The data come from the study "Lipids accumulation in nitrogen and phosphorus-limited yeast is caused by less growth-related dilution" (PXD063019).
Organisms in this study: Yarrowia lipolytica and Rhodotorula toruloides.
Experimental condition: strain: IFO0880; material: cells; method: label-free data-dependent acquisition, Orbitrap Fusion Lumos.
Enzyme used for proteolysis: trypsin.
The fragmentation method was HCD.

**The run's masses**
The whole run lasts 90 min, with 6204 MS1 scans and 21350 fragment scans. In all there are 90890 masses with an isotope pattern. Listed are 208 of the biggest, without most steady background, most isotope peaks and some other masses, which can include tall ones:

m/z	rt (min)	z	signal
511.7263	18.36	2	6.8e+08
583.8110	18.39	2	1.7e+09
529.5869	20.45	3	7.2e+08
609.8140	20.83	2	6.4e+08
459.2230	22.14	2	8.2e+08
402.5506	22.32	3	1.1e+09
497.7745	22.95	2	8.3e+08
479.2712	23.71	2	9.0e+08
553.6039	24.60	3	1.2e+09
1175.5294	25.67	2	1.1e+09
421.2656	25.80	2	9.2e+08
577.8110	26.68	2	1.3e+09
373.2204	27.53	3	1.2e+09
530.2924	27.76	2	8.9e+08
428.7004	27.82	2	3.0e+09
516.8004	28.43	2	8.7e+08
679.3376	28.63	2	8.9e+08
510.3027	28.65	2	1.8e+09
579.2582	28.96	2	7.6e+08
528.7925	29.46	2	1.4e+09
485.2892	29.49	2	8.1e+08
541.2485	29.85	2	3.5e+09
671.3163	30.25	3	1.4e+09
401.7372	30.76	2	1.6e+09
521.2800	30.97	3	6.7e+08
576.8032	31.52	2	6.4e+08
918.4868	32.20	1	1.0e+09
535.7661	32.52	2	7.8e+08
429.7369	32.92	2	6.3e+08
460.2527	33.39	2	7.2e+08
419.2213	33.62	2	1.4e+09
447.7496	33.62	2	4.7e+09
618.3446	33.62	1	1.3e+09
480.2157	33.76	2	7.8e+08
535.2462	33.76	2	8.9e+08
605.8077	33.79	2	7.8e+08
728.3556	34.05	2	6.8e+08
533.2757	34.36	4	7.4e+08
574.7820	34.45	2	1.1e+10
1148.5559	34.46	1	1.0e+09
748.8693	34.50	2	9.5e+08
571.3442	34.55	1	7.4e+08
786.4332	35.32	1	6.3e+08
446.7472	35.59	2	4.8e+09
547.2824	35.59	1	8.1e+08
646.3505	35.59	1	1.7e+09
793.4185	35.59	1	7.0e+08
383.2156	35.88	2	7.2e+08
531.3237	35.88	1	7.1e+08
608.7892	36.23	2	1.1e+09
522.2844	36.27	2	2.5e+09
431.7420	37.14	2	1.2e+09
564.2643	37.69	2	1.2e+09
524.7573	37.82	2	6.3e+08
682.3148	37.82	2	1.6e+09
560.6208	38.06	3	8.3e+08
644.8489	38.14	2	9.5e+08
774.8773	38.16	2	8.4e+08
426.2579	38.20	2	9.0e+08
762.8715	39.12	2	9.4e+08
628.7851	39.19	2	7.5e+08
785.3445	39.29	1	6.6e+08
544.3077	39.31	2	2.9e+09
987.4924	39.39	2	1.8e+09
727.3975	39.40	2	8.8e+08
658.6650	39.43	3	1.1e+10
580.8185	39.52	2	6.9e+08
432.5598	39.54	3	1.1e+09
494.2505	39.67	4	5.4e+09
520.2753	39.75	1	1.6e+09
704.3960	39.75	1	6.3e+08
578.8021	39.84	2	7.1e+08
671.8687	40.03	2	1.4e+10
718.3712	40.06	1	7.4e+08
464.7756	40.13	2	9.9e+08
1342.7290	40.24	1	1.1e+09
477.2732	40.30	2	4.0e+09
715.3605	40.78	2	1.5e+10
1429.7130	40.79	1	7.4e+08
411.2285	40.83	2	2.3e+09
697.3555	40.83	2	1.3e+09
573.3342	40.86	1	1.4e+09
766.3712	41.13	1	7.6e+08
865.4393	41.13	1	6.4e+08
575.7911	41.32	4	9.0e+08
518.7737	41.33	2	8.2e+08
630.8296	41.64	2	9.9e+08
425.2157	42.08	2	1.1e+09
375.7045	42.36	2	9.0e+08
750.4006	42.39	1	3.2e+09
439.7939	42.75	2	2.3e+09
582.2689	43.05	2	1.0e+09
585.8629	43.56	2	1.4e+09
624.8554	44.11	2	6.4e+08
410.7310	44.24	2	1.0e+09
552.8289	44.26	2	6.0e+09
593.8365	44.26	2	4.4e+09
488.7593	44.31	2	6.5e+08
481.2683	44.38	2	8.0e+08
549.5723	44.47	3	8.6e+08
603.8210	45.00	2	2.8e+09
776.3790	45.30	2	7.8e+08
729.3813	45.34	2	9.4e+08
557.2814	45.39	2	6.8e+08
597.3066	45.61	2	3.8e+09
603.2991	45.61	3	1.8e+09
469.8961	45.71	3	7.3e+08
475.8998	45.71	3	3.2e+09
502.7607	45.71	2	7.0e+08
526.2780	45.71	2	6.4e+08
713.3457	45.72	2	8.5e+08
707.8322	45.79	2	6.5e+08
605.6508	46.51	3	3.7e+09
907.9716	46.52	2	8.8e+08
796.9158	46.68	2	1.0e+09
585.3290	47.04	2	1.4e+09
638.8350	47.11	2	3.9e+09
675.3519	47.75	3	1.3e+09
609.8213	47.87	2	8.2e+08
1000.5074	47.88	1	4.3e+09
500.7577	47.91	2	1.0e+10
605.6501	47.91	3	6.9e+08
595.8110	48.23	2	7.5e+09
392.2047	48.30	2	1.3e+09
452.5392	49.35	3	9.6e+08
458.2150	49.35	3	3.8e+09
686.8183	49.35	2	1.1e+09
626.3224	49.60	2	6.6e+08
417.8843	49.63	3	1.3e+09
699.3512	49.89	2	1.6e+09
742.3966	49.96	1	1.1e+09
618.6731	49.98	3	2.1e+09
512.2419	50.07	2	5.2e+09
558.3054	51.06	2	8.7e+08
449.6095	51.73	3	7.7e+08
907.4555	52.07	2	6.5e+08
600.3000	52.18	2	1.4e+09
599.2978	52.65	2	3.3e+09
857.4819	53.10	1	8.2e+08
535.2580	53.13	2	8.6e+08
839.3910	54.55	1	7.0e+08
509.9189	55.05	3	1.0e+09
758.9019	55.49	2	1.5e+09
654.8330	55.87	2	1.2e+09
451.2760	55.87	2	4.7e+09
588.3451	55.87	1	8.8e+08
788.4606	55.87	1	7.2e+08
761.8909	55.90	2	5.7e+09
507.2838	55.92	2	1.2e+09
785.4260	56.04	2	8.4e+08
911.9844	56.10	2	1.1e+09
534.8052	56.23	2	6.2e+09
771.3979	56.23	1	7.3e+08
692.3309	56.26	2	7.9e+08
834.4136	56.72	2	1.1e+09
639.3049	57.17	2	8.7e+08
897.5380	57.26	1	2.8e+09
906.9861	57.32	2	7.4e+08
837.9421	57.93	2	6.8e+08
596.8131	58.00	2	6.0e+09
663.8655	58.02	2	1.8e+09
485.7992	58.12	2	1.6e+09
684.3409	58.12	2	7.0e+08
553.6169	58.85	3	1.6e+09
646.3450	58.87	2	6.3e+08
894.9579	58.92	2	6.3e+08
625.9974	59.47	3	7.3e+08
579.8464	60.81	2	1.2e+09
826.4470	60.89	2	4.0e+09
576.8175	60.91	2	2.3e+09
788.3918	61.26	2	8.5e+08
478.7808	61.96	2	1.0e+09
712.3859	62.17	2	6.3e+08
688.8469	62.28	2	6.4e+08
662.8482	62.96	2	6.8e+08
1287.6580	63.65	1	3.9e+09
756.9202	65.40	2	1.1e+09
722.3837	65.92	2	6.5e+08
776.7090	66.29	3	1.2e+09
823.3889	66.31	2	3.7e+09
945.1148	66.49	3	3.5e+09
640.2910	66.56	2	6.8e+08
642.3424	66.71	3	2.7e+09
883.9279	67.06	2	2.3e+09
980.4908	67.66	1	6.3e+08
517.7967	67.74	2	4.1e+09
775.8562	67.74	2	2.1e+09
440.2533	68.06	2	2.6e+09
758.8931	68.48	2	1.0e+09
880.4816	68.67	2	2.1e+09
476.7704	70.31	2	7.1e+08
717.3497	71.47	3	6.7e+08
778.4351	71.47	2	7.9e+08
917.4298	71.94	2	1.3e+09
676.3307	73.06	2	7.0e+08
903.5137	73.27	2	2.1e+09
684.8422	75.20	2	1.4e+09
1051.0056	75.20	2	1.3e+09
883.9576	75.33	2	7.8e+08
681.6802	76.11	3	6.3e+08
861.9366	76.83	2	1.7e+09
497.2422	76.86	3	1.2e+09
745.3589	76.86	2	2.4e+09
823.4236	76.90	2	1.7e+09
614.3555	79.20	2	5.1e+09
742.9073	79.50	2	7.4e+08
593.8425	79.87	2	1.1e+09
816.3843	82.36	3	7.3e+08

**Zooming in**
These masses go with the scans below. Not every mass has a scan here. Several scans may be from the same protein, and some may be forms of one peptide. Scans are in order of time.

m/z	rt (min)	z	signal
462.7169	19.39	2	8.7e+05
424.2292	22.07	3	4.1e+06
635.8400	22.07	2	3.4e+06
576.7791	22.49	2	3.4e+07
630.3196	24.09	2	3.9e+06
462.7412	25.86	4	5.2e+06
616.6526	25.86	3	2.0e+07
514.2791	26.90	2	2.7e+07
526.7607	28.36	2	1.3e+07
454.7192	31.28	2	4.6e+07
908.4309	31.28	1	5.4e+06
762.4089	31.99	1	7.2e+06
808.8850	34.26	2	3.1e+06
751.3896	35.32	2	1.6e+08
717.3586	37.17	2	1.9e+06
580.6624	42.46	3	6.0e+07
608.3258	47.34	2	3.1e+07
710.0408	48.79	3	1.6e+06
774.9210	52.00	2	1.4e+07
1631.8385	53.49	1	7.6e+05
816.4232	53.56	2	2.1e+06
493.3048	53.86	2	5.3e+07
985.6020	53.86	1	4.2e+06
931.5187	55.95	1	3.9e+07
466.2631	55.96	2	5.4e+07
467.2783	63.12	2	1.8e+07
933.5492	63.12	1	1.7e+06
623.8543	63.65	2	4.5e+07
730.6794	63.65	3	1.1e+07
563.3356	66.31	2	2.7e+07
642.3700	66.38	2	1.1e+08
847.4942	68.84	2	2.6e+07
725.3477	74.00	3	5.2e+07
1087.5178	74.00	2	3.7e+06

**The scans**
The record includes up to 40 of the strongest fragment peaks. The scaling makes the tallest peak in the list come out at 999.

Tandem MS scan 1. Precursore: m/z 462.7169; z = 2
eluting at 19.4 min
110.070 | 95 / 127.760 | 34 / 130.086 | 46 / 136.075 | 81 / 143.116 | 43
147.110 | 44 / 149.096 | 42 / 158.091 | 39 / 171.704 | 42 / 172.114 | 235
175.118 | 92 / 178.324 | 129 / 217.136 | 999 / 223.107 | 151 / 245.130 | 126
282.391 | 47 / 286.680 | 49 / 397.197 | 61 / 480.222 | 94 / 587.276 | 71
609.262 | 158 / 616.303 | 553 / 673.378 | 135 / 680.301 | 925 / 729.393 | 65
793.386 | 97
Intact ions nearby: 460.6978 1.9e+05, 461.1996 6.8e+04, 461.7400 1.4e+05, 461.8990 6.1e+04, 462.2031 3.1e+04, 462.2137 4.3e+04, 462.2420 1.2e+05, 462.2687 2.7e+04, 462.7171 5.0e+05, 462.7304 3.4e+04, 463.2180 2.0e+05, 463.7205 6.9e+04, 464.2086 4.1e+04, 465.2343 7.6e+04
Suggested sequence: MIAEM[+15.9949]ASR - firm
Source protein: Pol II transcription elongation factor (FGENESH: predicted gene_2.220, A0A0K3C9I1)
Annotation:
158.091,y1-NH3
175.118,y1
217.136,a2
245.130,b2
397.197,y7++
480.222,y4
609.262,y5
616.303,y6-CH4SO
680.301,y6
793.386,y7

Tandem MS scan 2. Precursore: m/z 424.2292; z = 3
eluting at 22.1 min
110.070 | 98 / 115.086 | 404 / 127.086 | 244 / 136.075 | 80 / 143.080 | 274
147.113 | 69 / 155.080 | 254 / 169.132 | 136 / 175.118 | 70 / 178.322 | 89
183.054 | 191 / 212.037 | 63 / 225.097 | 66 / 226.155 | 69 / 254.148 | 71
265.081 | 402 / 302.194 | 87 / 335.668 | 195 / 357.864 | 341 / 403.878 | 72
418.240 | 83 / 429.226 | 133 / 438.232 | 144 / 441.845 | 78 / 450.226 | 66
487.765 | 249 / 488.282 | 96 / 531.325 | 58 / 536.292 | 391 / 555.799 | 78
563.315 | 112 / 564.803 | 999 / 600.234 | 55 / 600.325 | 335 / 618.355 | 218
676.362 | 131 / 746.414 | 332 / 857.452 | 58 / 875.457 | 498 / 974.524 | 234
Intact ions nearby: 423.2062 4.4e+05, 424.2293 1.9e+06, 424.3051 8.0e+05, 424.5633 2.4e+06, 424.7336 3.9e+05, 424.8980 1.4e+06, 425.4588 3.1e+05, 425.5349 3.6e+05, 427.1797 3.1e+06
Suggested sequence: AAGPVEQSIRDK - firm
Source protein: BolA-like protein-domain containing protein (FGENESH: predicted gene_7.526, A0A0K3CII8)
Annotation:
115.086,a2
127.086,GP-CO internal
143.080,b2
147.113,y1
155.080,GP internal
254.148,GPV internal
357.864,y9+++
418.240,y3
429.226,y7-H2O++
438.232,y7++
487.765,y8++
531.325,y4
536.292,y9++
555.799,y10-H2O++
564.803,y10++
600.325,y11++
618.355,y5
746.414,y6
857.452,y7-H2O
875.457,y7
974.524,y8

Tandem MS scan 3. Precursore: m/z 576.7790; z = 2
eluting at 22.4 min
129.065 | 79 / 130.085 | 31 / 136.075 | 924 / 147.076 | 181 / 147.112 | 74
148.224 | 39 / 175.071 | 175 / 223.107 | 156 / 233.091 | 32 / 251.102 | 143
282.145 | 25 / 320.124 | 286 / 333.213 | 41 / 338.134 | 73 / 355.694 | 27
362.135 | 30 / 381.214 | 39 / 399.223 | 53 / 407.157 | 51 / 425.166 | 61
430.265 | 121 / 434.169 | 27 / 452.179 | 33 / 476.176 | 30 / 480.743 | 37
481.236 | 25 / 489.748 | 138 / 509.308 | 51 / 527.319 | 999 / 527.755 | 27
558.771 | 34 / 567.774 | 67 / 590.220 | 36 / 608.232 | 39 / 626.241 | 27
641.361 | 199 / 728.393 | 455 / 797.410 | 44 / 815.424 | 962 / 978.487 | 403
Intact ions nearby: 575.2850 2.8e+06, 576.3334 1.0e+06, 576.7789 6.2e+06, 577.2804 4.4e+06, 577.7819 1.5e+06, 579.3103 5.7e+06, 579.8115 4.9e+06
Suggested sequence: SSYSSNPPSVK - firm
Source protein: L-serine ammonia-lyase (FGENESH: predicted gene_1.760, A0A0K3C5F7)
Annotation:
130.085,y1-NH3
136.075,immonium Y
147.076,a2
147.112,y1
175.071,b2
223.107,SY-CO internal
233.091,SY-H2O internal
251.102,SY internal
282.145,PPS internal
320.124,b3-H2O
333.213,y3
338.134,b3
355.694,y7-H2O++
381.214,PPSV internal
407.157,b4-H2O
425.166,b4
430.265,y4
452.179,YSSN internal
480.743,y9-H2O++
481.236,y9-NH3++
489.748,y9++
509.308,y5-H2O
527.319,y5
567.774,precursor-H2O++
608.232,b6-H2O
626.241,b6
641.361,y6
728.393,y7
797.410,y8-H2O
815.424,y8
978.487,y9

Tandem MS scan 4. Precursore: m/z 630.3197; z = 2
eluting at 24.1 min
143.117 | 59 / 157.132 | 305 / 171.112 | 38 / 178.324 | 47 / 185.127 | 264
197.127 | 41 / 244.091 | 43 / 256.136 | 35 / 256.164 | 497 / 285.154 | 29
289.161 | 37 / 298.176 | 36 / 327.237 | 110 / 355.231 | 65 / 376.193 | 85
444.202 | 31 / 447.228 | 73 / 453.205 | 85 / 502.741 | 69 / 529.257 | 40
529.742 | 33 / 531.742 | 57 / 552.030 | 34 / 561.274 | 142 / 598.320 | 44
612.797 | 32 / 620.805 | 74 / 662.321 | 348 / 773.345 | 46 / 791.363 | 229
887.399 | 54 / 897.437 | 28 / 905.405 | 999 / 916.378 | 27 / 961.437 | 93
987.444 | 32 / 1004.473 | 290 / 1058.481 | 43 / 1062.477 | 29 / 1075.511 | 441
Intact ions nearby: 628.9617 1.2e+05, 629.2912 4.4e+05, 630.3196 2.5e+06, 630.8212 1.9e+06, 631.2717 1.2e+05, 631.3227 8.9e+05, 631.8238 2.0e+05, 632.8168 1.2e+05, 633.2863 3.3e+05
Suggested sequence: AIAVNETNASGGR - firm
Source protein: RHTO0S13e04324g1_1 (RHTO0S_13e04324g, A0A061BAL6)
Annotation:
143.117,AV-CO internal
157.132,a2
171.112,AV internal
185.127,b2
244.091,NE internal
256.164,b3
285.154,AVN internal
289.161,y3
327.237,a4
355.231,b4
376.193,y4
444.202,y9-H2O++
447.228,y5
453.205,y9++
502.741,y10++
529.257,y11-H2O++
529.742,y11-NH3++
561.274,y6
598.320,b6
662.321,y7
773.345,y8-H2O
791.363,y8
887.399,y9-H2O
905.405,y9
987.444,y10-NH3
1004.473,y10
1058.481,y11-NH3
1075.511,y11

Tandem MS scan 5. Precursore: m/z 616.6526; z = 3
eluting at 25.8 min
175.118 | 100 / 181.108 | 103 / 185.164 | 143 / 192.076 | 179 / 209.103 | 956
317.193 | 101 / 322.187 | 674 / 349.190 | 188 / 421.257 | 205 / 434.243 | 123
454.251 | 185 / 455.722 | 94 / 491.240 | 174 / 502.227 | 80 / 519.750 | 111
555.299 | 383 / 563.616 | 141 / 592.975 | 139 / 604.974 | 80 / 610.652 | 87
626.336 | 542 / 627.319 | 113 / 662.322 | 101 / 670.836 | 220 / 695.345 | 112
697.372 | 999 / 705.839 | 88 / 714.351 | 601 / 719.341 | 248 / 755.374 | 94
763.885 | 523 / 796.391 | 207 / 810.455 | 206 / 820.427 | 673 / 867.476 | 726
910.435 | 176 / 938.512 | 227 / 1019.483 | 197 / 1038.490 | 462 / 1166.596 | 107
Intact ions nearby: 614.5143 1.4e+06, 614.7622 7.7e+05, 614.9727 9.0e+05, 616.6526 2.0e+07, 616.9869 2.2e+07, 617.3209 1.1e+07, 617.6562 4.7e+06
Suggested sequence: AHLVSSSGGNAGLAATHAAR - firm
Source protein: L-serine ammonia-lyase (FGENESH: predicted gene_1.760, A0A0K3C5F7)
Annotation:
175.118,y1
181.108,a2
209.103,b2
317.193,y3
322.187,b3
349.190,y7++
421.257,b4
434.243,y9++
454.251,y4
455.722,b10++
491.240,b11++
519.750,b12++
555.299,y5
592.975,y19+++
610.652,precursor-H2O+++
626.336,y6
627.319,y14++
662.322,y15-NH3++
670.836,y15++
697.372,y7
705.839,y16-NH3++
714.351,y16++
755.374,y17-NH3++
763.885,y17++
796.391,b9
810.455,y8
820.427,y18++
867.476,y9
910.435,b10
938.512,y10
1038.490,b12
1166.596,y13

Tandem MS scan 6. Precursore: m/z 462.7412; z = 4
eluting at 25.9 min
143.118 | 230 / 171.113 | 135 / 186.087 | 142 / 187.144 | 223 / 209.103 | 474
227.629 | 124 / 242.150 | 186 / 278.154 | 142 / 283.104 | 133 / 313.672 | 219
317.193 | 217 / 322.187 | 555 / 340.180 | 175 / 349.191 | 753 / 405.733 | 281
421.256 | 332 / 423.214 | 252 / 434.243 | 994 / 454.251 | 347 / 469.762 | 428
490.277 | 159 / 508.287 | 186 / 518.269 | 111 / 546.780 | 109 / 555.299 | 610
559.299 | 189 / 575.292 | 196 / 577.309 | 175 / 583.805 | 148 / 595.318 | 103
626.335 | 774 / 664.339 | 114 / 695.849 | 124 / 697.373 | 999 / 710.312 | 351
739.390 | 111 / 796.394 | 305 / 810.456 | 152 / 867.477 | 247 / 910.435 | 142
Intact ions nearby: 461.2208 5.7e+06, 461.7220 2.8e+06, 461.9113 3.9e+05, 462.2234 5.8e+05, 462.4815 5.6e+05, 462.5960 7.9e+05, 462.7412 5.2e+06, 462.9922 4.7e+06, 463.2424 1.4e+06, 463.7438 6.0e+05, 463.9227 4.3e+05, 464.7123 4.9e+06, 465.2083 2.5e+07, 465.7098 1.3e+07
The same neutral mass as scan 5, in a different charge state and at about the same time. The peaks in common include that scan's y4, y5, y6, y7, y7++, y8, y9 and y9++.
Suggested sequence: AHLVSSSGGNAGLAATHAAR - firm
Source protein: L-serine ammonia-lyase (FGENESH: predicted gene_1.760, A0A0K3C5F7)
Annotation:
143.118,GL-CO internal
171.113,GL internal
186.087,NA internal
209.103,b2
227.629,y4++
242.150,AGL internal
278.154,y5++
313.672,y6++
317.193,y3
322.187,b3
349.191,y7++
405.733,y8++
421.256,b4
434.243,y9++
454.251,y4
469.762,y10++
490.277,b5-H2O
508.287,b5
518.269,y11-NH3++
546.780,y12-NH3++
555.299,y5
575.292,y13-NH3++
577.309,b6-H2O
583.805,y13++
595.318,b6
626.335,y6
664.339,b7-H2O
697.373,y7
796.394,b9
810.456,y8
867.477,y9
910.435,b10

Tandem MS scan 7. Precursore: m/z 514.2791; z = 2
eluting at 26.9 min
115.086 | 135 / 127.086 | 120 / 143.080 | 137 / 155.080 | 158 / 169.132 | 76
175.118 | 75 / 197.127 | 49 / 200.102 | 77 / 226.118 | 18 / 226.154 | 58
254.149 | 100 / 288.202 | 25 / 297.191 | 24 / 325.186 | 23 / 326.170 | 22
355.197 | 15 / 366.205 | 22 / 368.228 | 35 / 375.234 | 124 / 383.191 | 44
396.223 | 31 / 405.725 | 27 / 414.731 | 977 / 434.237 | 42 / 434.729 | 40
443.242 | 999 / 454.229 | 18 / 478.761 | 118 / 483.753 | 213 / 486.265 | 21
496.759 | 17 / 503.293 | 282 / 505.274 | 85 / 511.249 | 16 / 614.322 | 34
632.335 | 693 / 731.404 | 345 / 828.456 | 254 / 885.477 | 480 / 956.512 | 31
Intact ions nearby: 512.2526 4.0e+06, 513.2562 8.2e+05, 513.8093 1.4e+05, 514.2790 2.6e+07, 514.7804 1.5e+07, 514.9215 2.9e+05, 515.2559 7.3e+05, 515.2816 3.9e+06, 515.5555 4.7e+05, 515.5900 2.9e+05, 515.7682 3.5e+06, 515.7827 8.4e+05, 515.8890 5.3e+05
Compared with scan 2, this peptide measures about 243.12 Da lighter. Shared peaks include that scan's b2. Moved by the same mass: that scan's y3 to 175.118 (y1 here), y4 to 288.202 (y2 here), y5 to 375.234 (y3 here), y6 to 503.293 (y4 here), y7 to 632.335 (y5 here).
Suggested sequence: AAGPVEQSIR - firm
Source protein: BolA-like protein-domain containing protein (FGENESH: predicted gene_7.526, A0A0K3CII8)
Annotation:
115.086,a2
127.086,GP-CO internal
143.080,b2
155.080,GP internal
169.132,PV-CO internal
175.118,y1
197.127,PV internal
200.102,b3
226.118,AGP internal
254.149,GPV internal
288.202,y2
325.186,AGPV internal
326.170,PVE internal
366.205,y6++
368.228,a5
375.234,y3
383.191,GPVE internal
396.223,b5
405.725,y7-H2O++
414.731,y7++
434.237,y8-H2O++
434.729,y8-NH3++
443.242,y8++
454.229,PVEQ internal
478.761,y9++
486.265,y4-NH3
503.293,y4
505.274,precursor-H2O++
614.322,y5-H2O
632.335,y5
731.404,y6
828.456,y7
885.477,y8
956.512,y9

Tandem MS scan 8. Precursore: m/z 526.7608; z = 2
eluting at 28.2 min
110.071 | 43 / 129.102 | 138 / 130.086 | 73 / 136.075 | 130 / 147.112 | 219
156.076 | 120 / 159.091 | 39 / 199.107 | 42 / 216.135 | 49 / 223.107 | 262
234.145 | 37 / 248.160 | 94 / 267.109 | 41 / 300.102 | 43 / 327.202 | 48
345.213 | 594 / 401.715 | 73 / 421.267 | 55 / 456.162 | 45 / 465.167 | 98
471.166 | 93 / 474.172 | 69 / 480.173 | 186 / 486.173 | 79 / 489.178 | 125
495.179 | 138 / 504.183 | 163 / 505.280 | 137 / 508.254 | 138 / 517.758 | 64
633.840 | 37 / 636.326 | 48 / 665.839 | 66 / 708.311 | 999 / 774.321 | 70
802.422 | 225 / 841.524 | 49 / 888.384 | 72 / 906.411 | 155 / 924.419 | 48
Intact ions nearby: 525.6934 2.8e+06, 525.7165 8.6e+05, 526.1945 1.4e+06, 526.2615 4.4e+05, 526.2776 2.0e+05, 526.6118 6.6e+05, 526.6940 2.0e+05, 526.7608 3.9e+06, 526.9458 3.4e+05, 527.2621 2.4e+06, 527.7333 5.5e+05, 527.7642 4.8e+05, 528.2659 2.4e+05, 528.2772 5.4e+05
Suggested sequence: SYWRDPTK - good
Source protein: RHTO0S04e00122g1_1 (RHTO0S_04e00122g, A0A061AWG8)
Annotation:
129.102,y1-H2O
130.086,y1-NH3
136.075,immonium Y
147.112,y1
159.091,immonium W
199.107,PT internal
223.107,a2
248.160,y2
327.202,y3-H2O
345.213,y3
401.715,y6++
517.758,precursor-H2O++
708.311,b5
802.422,y6
906.411,b7

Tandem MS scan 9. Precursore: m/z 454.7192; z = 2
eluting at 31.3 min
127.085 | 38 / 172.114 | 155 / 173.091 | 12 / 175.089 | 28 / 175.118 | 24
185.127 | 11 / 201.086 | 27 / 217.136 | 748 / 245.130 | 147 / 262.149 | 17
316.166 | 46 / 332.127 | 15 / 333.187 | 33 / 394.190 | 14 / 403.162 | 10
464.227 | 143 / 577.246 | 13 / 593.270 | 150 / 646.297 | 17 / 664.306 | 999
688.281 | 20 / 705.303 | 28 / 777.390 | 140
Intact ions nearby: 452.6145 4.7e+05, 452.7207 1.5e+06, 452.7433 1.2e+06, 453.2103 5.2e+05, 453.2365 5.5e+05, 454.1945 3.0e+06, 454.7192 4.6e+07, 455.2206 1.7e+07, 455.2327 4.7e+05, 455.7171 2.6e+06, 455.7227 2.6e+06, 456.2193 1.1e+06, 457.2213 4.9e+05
Compared with scan 1, the neutral mass is about 16.00 Da lighter. Recurring here: that scan's b2 and y1. Shifted by that mass: scan 1's y4 to 464.227, y5 to 593.270, y6 to 664.306, y7 to 777.390.
Suggested sequence: MIAEMASR - firm
Source protein: Pol II transcription elongation factor (FGENESH: predicted gene_2.220, A0A0K3C9I1)
Annotation:
173.091,AE-CO internal
175.118,y1
185.127,IA internal
201.086,AE internal
217.136,a2
245.130,b2
262.149,y2
316.166,b3
332.127,AEM internal
333.187,y3
403.162,AEMA internal
464.227,y4
593.270,y5
646.297,y6-H2O
664.306,y6
777.390,y7

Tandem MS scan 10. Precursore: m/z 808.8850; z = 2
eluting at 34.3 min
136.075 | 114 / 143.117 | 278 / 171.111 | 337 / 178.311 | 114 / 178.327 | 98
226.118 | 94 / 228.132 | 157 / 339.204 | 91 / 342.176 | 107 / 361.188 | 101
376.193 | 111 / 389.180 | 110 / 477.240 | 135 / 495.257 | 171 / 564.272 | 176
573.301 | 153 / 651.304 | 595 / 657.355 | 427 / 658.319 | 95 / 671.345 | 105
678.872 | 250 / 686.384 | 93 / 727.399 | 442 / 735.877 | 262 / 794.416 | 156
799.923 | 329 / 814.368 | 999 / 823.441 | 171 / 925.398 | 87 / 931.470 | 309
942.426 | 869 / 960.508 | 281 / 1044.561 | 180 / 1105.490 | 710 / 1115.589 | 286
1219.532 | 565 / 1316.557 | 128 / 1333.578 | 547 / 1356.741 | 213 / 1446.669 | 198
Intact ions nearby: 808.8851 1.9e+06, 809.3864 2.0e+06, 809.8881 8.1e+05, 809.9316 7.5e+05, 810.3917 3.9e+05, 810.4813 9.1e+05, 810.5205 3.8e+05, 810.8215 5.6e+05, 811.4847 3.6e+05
Suggested sequence: AVLNNYQYSSTNSR - firm
Source protein: RHTO0S13e02872g1_1 (RHTO0S_13e02872g, A0A061BG60)
Annotation:
136.075,immonium Y
143.117,a2
171.111,b2
228.132,LN internal
342.176,LNN internal
376.193,y3
477.240,y4
495.257,b5-NH3
564.272,y5
651.304,y6
658.319,b6-NH3
814.368,y7
925.398,y8-NH3
942.426,y8
1105.490,y9
1219.532,y10
1316.557,y11-NH3
1333.578,y11
1446.669,y12

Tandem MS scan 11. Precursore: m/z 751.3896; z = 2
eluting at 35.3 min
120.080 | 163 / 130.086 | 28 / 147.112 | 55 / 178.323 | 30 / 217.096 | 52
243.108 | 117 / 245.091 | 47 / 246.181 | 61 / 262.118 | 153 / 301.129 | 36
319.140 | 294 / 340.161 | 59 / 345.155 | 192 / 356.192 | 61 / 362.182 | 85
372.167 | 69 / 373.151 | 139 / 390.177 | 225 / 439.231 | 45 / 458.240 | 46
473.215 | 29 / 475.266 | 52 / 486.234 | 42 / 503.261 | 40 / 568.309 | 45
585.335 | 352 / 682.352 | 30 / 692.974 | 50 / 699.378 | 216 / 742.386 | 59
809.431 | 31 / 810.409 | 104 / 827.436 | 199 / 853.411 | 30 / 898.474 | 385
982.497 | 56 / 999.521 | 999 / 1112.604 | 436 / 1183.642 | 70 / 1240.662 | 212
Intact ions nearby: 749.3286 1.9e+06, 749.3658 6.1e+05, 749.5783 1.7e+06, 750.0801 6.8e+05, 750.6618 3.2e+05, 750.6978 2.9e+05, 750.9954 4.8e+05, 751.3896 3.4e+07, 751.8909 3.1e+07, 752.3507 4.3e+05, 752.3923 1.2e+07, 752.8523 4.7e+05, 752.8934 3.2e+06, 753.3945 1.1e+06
Suggested sequence: FNGAITAQNPNQVK - firm
Source protein: BY PROTMAP: gi|472585888|gb|EMS23430.1| mRNA transport regulator (Mtr10) [Rhodosporidium toruloides NP11] gi|647395713|emb|CDR37357.1| RHTO0S02e13872g1_1 [Rhodosporidium toruloides] (FGENESH: predicted gene_5.87, A0A0K3CHJ2)
Annotation:
120.080,immonium F
130.086,y1-NH3
147.112,y1
243.108,QN internal
245.091,b2-NH3
246.181,y2
262.118,b2
301.129,b3-H2O
319.140,b3
340.161,QNP internal
356.192,NGAI internal
362.182,a4
372.167,b4-H2O
373.151,b4-NH3
390.177,b4
439.231,PNQV internal
475.266,a5
486.234,b5-NH3
503.261,b5
568.309,y5-NH3
585.335,y5
682.352,y6-NH3
699.378,y6
742.386,precursor-H2O++
810.409,y7-NH3
827.436,y7
898.474,y8
982.497,y9-NH3
999.521,y9
1112.604,y10
1183.642,y11
1240.662,y12

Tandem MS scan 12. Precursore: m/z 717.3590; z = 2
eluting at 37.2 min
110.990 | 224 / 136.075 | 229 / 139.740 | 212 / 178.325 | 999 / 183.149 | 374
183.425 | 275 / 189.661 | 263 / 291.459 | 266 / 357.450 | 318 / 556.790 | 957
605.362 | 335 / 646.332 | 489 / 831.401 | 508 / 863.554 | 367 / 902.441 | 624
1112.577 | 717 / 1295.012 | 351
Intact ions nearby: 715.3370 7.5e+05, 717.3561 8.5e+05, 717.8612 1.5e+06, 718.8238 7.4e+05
Suggested sequence: AYSPLANAGGASAAGR - good
Source protein: Histone deacetylation protein Rxt3-domain containing protein (AAT19DRAFT_16766, A0A2T0A499)
Annotation:
136.075,immonium Y
556.790,y13++
646.332,y8
831.401,y10
902.441,b10
1112.577,y13

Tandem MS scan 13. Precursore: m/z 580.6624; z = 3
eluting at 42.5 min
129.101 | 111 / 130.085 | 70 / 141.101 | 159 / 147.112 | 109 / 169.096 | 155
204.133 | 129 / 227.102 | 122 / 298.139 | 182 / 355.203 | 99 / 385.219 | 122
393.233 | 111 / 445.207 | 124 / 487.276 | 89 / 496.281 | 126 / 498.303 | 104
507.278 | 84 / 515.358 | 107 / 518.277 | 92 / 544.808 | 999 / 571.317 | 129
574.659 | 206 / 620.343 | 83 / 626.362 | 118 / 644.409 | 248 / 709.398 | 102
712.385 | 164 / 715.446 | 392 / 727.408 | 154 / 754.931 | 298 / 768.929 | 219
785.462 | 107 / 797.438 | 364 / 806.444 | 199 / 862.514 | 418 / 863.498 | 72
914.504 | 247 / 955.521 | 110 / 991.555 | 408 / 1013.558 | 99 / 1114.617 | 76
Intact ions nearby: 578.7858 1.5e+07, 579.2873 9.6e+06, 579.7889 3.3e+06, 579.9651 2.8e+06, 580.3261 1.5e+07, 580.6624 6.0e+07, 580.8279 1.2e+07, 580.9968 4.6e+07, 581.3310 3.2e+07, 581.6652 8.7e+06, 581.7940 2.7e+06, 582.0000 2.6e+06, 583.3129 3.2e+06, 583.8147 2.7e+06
Suggested sequence: RLDIQTVEQRPSIGK - firm
Source protein: RHTO0S04e00122g1_1 (RHTO0S_04e00122g, A0A061AWG8)
Annotation:
129.101,y1-H2O
130.085,y1-NH3
147.112,y1
204.133,y2
355.203,b6-H2O++
385.219,b3
393.233,y7++
498.303,b4
574.659,precursor-H2O+++
620.343,b10++
626.362,b5
709.398,b6-H2O
712.385,b12++
727.408,b6
768.929,b13++
785.462,y7
797.438,b14++
914.504,y8
955.521,b8
1114.617,y10
Probably co-isolated: APEFAEVIRK (2+, m/z 580.33): b2 169.096, b3 298.139, b4 445.207, y5 644.409, y6 715.446, y7 862.514, y8 991.555

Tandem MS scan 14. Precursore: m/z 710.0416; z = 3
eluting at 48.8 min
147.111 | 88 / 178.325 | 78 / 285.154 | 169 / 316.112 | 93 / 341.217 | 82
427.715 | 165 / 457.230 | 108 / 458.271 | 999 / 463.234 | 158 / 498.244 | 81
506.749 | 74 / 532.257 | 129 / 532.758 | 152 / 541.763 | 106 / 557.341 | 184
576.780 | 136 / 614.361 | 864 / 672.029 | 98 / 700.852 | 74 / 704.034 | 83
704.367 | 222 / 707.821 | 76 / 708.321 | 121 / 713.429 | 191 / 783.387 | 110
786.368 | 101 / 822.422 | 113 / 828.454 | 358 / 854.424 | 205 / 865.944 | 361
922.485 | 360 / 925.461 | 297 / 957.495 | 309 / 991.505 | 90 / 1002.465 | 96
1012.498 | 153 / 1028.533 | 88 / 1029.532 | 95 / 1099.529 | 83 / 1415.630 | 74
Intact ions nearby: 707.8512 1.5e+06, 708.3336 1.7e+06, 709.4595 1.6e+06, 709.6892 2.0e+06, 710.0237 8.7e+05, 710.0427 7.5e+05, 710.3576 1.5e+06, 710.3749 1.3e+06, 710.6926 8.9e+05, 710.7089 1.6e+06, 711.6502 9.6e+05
Suggested sequence: NGLLSHIEREPADHALIDK - tentative
Source protein: RHTO0S04e00122g1_1 (RHTO0S_04e00122g, A0A061AWG8), if the peptide is right
Annotation:
147.111,y1
285.154,b3
672.029,y18+++
704.034,precursor-H2O+++
704.367,precursor-NH3+++
822.422,y14++
865.944,y15++
922.485,y16++
991.505,b18++

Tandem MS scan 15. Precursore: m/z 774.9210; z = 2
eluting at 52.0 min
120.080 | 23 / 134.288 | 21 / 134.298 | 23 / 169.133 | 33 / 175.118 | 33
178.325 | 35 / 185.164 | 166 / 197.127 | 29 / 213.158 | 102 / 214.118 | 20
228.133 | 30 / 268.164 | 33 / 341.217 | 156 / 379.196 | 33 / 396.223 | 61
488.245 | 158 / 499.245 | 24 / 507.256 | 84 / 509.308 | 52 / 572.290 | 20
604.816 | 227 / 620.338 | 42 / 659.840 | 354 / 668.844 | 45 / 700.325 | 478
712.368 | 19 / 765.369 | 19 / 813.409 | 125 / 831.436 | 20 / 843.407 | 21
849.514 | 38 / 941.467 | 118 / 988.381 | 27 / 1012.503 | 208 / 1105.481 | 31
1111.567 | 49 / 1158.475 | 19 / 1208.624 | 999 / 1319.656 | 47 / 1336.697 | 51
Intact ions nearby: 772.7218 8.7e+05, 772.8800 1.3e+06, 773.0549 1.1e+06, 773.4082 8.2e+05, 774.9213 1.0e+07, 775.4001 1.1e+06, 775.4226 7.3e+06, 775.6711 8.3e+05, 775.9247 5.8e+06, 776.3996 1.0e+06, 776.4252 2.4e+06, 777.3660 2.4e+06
Suggested sequence: LVQPVAQIPDSPER - firm
Source protein: Uncharacterized protein (AAT19DRAFT_10342, A0A2T0A0G2)
Annotation:
169.133,PV-CO internal
175.118,y1
185.164,a2
197.127,PV internal
213.158,b2
228.133,VQ internal
268.164,PVA internal
341.217,b3
396.223,QPVA internal
488.245,y4
509.308,PVAQI internal
604.816,y11++
659.840,y12-H2O++
668.844,y12++
700.325,y6
813.409,y7
849.514,b8
941.467,y8
1012.503,y9
1111.567,y10
1208.624,y11
1319.656,y12-NH3

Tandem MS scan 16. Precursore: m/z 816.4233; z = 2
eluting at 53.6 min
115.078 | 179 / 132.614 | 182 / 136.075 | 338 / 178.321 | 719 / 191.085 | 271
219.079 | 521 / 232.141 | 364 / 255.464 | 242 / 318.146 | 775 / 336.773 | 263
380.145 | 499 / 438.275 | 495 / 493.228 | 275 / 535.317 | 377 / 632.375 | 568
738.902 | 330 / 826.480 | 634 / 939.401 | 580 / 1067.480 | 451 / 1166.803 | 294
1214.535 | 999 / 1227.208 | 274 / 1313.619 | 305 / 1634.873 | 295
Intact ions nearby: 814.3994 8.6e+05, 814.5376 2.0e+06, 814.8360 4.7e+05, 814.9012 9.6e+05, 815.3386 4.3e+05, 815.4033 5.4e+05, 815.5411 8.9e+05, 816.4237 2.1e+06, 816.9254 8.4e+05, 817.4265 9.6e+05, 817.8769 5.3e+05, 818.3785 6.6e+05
Suggested sequence: [+42.0106]-SSYLNAQPPPPPPPK - good
Source protein: Uncharacterized conserved protein (DUF2305)-domain containing protein (AAT19DRAFT_14308, A0A2T0ABD0)
Annotation:
136.075,immonium Y
380.145,b3
438.275,y4
493.228,b4
535.317,y5
632.375,y6
826.480,y8

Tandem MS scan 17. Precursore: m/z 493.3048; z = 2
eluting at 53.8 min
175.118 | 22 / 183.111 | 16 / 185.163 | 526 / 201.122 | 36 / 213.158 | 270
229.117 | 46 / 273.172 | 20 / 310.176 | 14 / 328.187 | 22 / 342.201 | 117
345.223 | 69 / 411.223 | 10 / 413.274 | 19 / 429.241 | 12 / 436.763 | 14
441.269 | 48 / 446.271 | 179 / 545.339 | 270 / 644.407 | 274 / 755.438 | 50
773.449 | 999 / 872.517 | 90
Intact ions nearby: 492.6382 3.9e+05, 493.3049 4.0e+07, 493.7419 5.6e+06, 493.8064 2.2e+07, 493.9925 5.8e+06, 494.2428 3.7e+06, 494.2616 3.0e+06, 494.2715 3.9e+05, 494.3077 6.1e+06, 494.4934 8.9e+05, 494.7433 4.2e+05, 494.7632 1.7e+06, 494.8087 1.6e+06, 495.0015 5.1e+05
Suggested sequence: LVEVVTGLR - firm
Source protein: Proteophosphoglycan 5 (FGENESH: predicted gene_7.190, A0A0K3CDY4)
Annotation:
175.118,y1
183.111,VT-H2O internal
185.163,a2
201.122,VT internal
213.158,b2
229.117,VE internal
273.172,y5++
310.176,VEV-H2O internal
328.187,VEV internal
342.201,b3
345.223,y3
413.274,a4
429.241,y4-NH3
436.763,y8++
441.269,b4
446.271,y4
545.339,y5
644.407,y6
755.438,y7-H2O
773.449,y7
872.517,y8

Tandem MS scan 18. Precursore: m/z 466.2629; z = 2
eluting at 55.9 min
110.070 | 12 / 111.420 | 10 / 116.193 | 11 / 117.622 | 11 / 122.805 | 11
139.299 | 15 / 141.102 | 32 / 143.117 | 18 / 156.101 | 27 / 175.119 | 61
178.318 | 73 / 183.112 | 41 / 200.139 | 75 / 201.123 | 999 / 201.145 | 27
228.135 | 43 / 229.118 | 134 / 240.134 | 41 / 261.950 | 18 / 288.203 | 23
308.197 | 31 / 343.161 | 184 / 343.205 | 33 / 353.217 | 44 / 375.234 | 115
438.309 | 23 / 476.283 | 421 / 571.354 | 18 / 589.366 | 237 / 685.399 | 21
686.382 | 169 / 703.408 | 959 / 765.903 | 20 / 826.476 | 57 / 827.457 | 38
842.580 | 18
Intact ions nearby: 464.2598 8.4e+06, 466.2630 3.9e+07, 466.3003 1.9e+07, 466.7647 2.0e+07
Suggested sequence: DINLTSLR - firm
Source protein: Proteophosphoglycan 5 (FGENESH: predicted gene_7.190, A0A0K3CDY4)
Annotation:
175.119,y1
200.139,IN-CO internal
201.123,a2
228.135,IN internal
229.118,b2
288.203,y2
343.161,b3
343.205,y6-H2O++
375.234,y3
476.283,y4
571.354,y5-H2O
589.366,y5
685.399,y6-H2O
686.382,y6-NH3
703.408,y6

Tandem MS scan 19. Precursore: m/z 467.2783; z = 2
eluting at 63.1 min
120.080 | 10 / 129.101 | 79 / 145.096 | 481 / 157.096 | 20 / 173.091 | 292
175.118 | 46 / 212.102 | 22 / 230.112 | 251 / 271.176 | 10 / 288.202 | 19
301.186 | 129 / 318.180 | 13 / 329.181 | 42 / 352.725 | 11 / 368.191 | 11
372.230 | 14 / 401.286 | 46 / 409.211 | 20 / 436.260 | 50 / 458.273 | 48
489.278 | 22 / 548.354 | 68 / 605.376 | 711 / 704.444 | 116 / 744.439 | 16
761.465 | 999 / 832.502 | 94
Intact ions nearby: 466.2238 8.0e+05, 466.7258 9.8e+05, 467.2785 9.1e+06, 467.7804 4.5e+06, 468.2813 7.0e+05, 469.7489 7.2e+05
Suggested sequence: TAGVGFLLR - firm
Source protein: Uncharacterized protein (AAT19DRAFT_10342, A0A2T0A0G2)
Annotation:
120.080,immonium F
129.101,GV-CO internal
145.096,a2
157.096,GV internal
173.091,b2
175.118,y1
212.102,b3-H2O
230.112,b3
271.176,y2-NH3
288.202,y2
301.186,a4
318.180,GFL internal
329.181,b4
352.725,y6++
368.191,b5-H2O
401.286,y3
458.273,precursor-H2O++
548.354,y4
605.376,y5
704.444,y6
744.439,y7-NH3
761.465,y7
832.502,y8

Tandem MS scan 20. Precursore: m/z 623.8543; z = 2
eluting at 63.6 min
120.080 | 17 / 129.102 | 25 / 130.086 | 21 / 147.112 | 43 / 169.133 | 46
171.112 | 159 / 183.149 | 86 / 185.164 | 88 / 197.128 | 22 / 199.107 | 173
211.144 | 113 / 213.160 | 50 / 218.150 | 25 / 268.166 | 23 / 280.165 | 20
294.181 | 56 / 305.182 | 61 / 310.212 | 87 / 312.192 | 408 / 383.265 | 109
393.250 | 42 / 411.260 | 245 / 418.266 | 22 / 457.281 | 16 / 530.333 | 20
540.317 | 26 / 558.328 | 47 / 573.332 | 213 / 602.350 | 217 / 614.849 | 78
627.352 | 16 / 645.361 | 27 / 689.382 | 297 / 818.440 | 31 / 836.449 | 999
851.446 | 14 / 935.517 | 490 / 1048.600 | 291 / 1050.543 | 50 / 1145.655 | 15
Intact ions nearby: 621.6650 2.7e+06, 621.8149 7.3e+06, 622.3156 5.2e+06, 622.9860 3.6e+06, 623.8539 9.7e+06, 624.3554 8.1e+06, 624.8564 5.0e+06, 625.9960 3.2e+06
Suggested sequence: TPLVFSPSLSAK - firm
Source protein: L-serine ammonia-lyase (FGENESH: predicted gene_1.760, A0A0K3C5F7)
Annotation:
120.080,immonium F
129.102,y1-H2O
130.086,y1-NH3
147.112,y1
171.112,a2
183.149,PL-CO internal
185.164,LV-CO internal
199.107,b2
211.144,PL internal
213.160,LV internal
218.150,y2
294.181,b3-H2O
305.182,y3
310.212,PLV internal
312.192,b3
383.265,a4
393.250,b4-H2O
411.260,b4
418.266,y4
457.281,PLVF internal
530.333,a5
540.317,b5-H2O
558.328,b5
573.332,y11++
602.350,y6
614.849,precursor-H2O++
627.352,b6-H2O
645.361,b6
689.382,y7
818.440,y8-H2O
836.449,y8
935.517,y9
1048.600,y10
1145.655,y11

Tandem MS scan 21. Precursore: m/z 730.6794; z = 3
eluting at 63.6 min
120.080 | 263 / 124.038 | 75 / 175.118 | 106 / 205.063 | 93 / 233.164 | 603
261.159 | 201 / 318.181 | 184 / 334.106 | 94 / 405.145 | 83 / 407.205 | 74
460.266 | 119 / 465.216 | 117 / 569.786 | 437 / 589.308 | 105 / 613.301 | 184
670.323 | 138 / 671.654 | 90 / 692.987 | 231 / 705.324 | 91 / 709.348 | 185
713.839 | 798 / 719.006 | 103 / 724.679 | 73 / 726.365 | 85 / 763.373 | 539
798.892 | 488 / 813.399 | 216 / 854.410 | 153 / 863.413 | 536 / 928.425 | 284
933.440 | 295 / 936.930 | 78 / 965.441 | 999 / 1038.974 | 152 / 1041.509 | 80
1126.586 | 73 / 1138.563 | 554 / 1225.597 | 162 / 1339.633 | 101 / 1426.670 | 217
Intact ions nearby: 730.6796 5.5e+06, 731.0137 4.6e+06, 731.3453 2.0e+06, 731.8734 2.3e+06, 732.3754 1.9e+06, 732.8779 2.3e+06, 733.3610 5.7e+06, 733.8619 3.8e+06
Suggested sequence: LFGM[+15.9949]EAVSNSPIDSHEWVR - firm
Source protein: Pol II transcription elongation factor (FGENESH: predicted gene_2.220, A0A0K3C9I1)
Annotation:
120.080,immonium F
175.118,y1
205.063,GM[+15.9949] internal
233.164,a2
261.159,b2
318.181,b3
334.106,GM[+15.9949]E internal
405.145,GM[+15.9949]EA internal
407.205,y6++
460.266,y3
465.216,b4
569.786,y9++
589.308,y4
613.301,y10++
670.323,y11++
692.987,y18+++
705.324,y12-NH3++
709.348,y5-NH3
713.839,y12++
724.679,precursor-H2O+++
726.365,y5
763.373,y13++
798.892,y14++
813.399,y6
854.410,y15-H2O++
863.413,y15++
928.425,y7
936.930,y16++
965.441,b9
1038.974,y18++
1041.509,y8
1138.563,y9
1225.597,y10
1339.633,y11
1426.670,y12

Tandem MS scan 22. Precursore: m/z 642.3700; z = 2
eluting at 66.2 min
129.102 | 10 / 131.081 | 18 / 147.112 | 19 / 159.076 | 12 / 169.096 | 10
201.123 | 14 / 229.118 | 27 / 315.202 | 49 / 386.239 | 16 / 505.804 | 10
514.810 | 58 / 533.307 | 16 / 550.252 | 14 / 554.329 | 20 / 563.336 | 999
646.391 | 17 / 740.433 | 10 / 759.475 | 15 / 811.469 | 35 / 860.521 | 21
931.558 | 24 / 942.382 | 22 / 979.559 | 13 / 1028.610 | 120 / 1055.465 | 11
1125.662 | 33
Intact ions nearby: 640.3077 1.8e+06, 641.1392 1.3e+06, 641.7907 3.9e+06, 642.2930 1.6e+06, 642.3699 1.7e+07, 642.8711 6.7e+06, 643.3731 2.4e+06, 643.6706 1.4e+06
Suggested sequence: SAPPATLIFAPAK - firm
Source protein: Proteophosphoglycan 5 (FGENESH: predicted gene_7.190, A0A0K3CDY4)
Annotation:
129.102,y1-H2O
131.081,a2
147.112,y1
159.076,b2
169.096,AP internal
201.123,y2-NH3
315.202,y3
386.239,y4
505.804,y10-H2O++
514.810,y10++
533.307,y5
554.329,y11-H2O++
563.336,y11++
646.391,y6
759.475,y7
860.521,y8
931.558,y9
1028.610,y10
1125.662,y11

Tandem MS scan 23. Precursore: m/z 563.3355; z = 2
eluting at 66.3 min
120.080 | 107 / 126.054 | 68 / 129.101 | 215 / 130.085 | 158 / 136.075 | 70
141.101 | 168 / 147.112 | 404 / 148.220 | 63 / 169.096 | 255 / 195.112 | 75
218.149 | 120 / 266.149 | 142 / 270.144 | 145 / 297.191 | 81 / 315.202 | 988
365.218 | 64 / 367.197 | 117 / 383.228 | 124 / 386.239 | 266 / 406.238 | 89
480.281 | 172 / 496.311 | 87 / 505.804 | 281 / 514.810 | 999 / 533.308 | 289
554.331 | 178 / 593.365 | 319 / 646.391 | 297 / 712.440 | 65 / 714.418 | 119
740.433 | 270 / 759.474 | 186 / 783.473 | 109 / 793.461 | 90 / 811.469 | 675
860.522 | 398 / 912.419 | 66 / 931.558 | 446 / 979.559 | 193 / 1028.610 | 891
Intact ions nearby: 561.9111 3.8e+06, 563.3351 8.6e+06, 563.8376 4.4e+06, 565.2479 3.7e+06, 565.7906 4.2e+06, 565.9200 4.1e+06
Relative to scan 22, this peptide measures about 158.07 Da lighter. The peaks in common include that scan's y4, y5, y6, y7, y8, y9, y10 and y10++.
Suggested sequence: PPATLIFAPAK - firm
Source protein: Proteophosphoglycan 5 (FGENESH: predicted gene_7.190, A0A0K3CDY4)
Annotation:
120.080,immonium F
129.101,y1-H2O
130.085,y1-NH3
141.101,PA-CO internal
147.112,y1
169.096,PA internal
195.112,b2
218.149,y2
266.149,b3
270.144,PAT internal
297.191,y3-H2O
315.202,y3
367.197,b4
383.228,PATL internal
386.239,y4
480.281,b5
496.311,PATLI internal
505.804,y10-H2O++
514.810,y10++
533.308,y5
554.331,precursor-H2O++
593.365,b6
646.391,y6
712.440,a7
740.433,b7
759.474,y7
783.473,a8
793.461,b8-H2O
811.469,b8
860.522,y8
931.558,y9
979.559,b10
1028.610,y10

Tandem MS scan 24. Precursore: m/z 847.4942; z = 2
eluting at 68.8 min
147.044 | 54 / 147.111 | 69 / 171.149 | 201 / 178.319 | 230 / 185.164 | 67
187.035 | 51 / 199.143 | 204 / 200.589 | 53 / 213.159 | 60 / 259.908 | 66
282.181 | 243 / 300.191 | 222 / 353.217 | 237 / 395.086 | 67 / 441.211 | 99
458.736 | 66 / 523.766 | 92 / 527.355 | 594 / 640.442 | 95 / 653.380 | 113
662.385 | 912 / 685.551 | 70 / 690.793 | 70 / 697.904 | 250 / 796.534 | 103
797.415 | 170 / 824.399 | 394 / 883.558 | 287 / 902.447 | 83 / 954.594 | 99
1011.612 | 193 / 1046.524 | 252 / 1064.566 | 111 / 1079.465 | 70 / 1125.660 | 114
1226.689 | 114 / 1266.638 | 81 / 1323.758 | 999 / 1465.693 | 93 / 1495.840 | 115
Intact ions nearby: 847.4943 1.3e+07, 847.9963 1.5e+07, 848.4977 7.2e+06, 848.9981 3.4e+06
Suggested sequence: VVTAPTNGASGVIPAVLK - firm
Source protein: RHTO0S13e04324g1_1 (RHTO0S_13e04324g, A0A061BAL6)
Annotation:
147.111,y1
171.149,a2
185.164,VI-CO internal
199.143,b2
213.159,VI internal
282.181,b3-H2O
300.191,b3
353.217,b4-H2O
441.211,PTNGA internal
527.355,y5
640.442,y6
653.380,y14-H2O++
662.385,y14++
697.904,y15++
796.534,y8
883.558,y9
954.594,y10
1011.612,y11
1125.660,y12
1226.689,y13
1323.758,y14
1495.840,y16

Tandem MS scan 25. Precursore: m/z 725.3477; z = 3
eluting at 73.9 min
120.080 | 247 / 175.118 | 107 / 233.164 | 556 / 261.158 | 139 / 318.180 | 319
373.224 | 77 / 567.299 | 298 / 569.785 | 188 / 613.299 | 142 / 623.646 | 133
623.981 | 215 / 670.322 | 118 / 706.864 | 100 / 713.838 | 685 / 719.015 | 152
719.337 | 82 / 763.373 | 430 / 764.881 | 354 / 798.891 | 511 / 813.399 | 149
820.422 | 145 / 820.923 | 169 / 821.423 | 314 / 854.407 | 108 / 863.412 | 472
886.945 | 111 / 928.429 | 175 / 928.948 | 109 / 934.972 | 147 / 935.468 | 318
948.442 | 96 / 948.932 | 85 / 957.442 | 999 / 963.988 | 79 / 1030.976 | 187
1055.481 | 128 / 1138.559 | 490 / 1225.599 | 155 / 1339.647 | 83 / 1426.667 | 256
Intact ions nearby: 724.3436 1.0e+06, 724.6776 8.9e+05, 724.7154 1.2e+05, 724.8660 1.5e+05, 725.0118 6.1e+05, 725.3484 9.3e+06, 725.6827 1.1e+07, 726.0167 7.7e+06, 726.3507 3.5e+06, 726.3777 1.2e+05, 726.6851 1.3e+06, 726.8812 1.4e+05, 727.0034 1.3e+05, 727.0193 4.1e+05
Relative to scan 21, this peptide measures about 16.00 Da lighter. Shared peaks include scan 21's y10++, y11, y11++, y12, y12++, y13++, y14++ and y15++. Moved by the same mass, divided by the ion's charge: that scan's y18++ to 1030.976.
Suggested sequence: LFGMEAVSNSPIDSHEWVR - firm
Source protein: Pol II transcription elongation factor (FGENESH: predicted gene_2.220, A0A0K3C9I1)
Annotation:
120.080,immonium F
175.118,y1
233.164,a2
261.158,b2
318.180,b3
569.785,y9++
613.299,y10++
670.322,y11++
713.838,y12++
763.373,y13++
798.891,y14++
813.399,y6
854.407,y15-H2O++
863.412,y15++
928.429,y7
948.442,y17-H2O++
948.932,y17-NH3++
957.442,y17++
1030.976,y18++
1138.559,y9
1225.599,y10
1339.647,y11
1426.667,y12

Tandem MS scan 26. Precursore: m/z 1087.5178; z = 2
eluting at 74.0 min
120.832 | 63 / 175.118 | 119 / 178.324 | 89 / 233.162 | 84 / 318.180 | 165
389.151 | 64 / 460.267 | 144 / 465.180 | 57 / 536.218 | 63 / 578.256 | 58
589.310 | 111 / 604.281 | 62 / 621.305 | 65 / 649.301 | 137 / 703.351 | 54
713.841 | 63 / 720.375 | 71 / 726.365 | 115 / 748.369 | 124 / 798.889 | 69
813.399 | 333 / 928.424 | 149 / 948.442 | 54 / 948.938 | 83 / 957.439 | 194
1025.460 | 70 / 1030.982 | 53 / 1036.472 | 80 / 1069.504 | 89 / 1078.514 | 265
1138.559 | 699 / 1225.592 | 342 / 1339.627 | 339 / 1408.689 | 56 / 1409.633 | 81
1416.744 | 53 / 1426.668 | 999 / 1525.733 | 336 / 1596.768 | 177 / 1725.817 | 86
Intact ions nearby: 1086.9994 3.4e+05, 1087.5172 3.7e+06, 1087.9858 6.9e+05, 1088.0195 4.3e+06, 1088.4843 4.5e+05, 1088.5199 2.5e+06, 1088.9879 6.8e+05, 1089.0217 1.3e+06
The same neutral mass as scan 25, at another charge and at about the same time. Shared peaks include scan 25's y9, y10, y11, y12, y12++, y14++, y17++ and y18++.
Suggested sequence: LFGMEAVSNSPIDSHEWVR - firm
Source protein: Pol II transcription elongation factor (FGENESH: predicted gene_2.220, A0A0K3C9I1)
Annotation:
175.118,y1
233.162,a2
318.180,b3
460.267,y3
465.180,FGME internal
578.256,b5
589.310,y4
621.305,a6
649.301,b6
713.841,y12++
720.375,a7
726.365,y5
748.369,b7
798.889,y14++
813.399,y6
928.424,y7
948.442,y17-H2O++
948.938,y17-NH3++
957.439,y17++
1030.982,y18++
1036.472,b10
1078.514,precursor-H2O++
1138.559,y9
1225.592,y10
1339.627,y11
1409.633,y12-NH3
1426.668,y12
1525.733,y13
1596.768,y14
1725.817,y15

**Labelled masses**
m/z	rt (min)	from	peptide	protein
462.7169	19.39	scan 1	MIAEM[+15.9949]ASR	Pol II transcription elongation factor (A0A0K3C9I1)
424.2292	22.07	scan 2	AAGPVEQSIRDK	BolA-like protein-domain containing protein (A0A0K3CII8)
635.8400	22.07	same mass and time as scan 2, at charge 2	AAGPVEQSIRDK	BolA-like protein-domain containing protein (A0A0K3CII8)
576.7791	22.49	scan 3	SSYSSNPPSVK	L-serine ammonia-lyase (A0A0K3C5F7)
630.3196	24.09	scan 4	AIAVNETNASGGR	RHTO0S13e04324g1_1 (A0A061BAL6)
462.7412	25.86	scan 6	AHLVSSSGGNAGLAATHAAR	L-serine ammonia-lyase (A0A0K3C5F7)
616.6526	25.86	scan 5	AHLVSSSGGNAGLAATHAAR	L-serine ammonia-lyase (A0A0K3C5F7)
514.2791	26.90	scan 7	AAGPVEQSIR	BolA-like protein-domain containing protein (A0A0K3CII8)
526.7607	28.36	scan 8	SYWRDPTK	RHTO0S04e00122g1_1 (A0A061AWG8)
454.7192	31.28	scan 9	MIAEMASR	Pol II transcription elongation factor (A0A0K3C9I1)
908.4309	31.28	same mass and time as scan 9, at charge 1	MIAEMASR	Pol II transcription elongation factor (A0A0K3C9I1)
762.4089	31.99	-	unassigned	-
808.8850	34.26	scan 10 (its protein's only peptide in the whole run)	AVLNNYQYSSTNSR	RHTO0S13e02872g1_1 (A0A061BG60) (rests on one peptide)
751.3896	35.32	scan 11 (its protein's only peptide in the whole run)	FNGAITAQNPNQVK	BY PROTMAP: gi|472585888|gb|EMS23430.1| mRNA transport regulator (Mtr10) [Rhodosporidium toruloides NP11] gi|647395713|emb|CDR37357.1| RHTO0S02e13872g1_1 [Rhodosporidium toruloides] (A0A0K3CHJ2) (rests on one peptide)
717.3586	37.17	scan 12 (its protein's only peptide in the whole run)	AYSPLANAGGASAAGR	Histone deacetylation protein Rxt3-domain containing protein (A0A2T0A499) (rests on one peptide)
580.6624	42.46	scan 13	RLDIQTVEQRPSIGK	RHTO0S04e00122g1_1 (A0A061AWG8)
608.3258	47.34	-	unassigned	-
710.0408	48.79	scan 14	NGLLSHIEREPADHALIDK (uncertain)	RHTO0S04e00122g1_1 (A0A061AWG8), if the peptide is right
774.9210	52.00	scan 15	LVQPVAQIPDSPER	Uncharacterized protein (A0A2T0A0G2)
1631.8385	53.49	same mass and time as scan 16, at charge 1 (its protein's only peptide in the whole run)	[+42.0106]-SSYLNAQPPPPPPPK	Uncharacterized conserved protein (DUF2305)-domain containing protein (A0A2T0ABD0) (rests on one peptide)
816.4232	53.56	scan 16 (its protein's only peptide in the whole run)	[+42.0106]-SSYLNAQPPPPPPPK	Uncharacterized conserved protein (DUF2305)-domain containing protein (A0A2T0ABD0) (rests on one peptide)
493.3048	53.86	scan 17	LVEVVTGLR	Proteophosphoglycan 5 (A0A0K3CDY4)
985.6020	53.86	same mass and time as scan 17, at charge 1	LVEVVTGLR	Proteophosphoglycan 5 (A0A0K3CDY4)
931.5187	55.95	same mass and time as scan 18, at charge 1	DINLTSLR	Proteophosphoglycan 5 (A0A0K3CDY4)
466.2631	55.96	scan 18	DINLTSLR	Proteophosphoglycan 5 (A0A0K3CDY4)
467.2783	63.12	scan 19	TAGVGFLLR	Uncharacterized protein (A0A2T0A0G2)
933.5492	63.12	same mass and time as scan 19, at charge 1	TAGVGFLLR	Uncharacterized protein (A0A2T0A0G2)
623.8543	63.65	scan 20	TPLVFSPSLSAK	L-serine ammonia-lyase (A0A0K3C5F7)
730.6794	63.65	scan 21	LFGM[+15.9949]EAVSNSPIDSHEWVR	Pol II transcription elongation factor (A0A0K3C9I1)
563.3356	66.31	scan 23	PPATLIFAPAK	Proteophosphoglycan 5 (A0A0K3CDY4)
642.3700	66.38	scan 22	SAPPATLIFAPAK	Proteophosphoglycan 5 (A0A0K3CDY4)
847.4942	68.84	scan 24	VVTAPTNGASGVIPAVLK	RHTO0S13e04324g1_1 (A0A061BAL6)
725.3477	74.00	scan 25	LFGMEAVSNSPIDSHEWVR	Pol II transcription elongation factor (A0A0K3C9I1)
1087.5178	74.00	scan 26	LFGMEAVSNSPIDSHEWVR	Pol II transcription elongation factor (A0A0K3C9I1)

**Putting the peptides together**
- Scans 1, 9, 21, 25 and 26: 2 peptides of Pol II transcription elongation factor (FGENESH: predicted gene_2.220, A0A0K3C9I1). These scans cover residues 151-158 and 357-375 of its 587 residues.
- Scans 2 and 7: 2 peptides of BolA-like protein-domain containing protein (FGENESH: predicted gene_7.526, A0A0K3CII8). These scans cover residues 38-49 of its 138 residues.
- Scans 3, 5, 6 and 20: 3 peptides of L-serine ammonia-lyase (FGENESH: predicted gene_1.760, A0A0K3C5F7). These scans cover residues 21-32, 73-92 and 225-235 of its 380 residues.
- Scans 4 and 24: 2 peptides of RHTO0S13e04324g1_1 (RHTO0S_13e04324g, A0A061BAL6). These scans cover residues 453-483 of its 645 residues.
- Scans 8 and 13: 2 peptides of RHTO0S04e00122g1_1 (RHTO0S_04e00122g, A0A061AWG8). These scans cover residues 10-17 and 866-880 of its 1015 residues. Scan 14 may belong here too.
- Scans 15 and 19: 2 peptides of Uncharacterized protein (AAT19DRAFT_10342, A0A2T0A0G2). These scans cover residues 10-23 and 202-210 of its 212 residues.
- Scans 17, 18, 22 and 23: 4 peptides of Proteophosphoglycan 5 (FGENESH: predicted gene_7.190, A0A0K3CDY4). These scans cover residues 101-109, 309-321 and 376-383 of its 538 residues.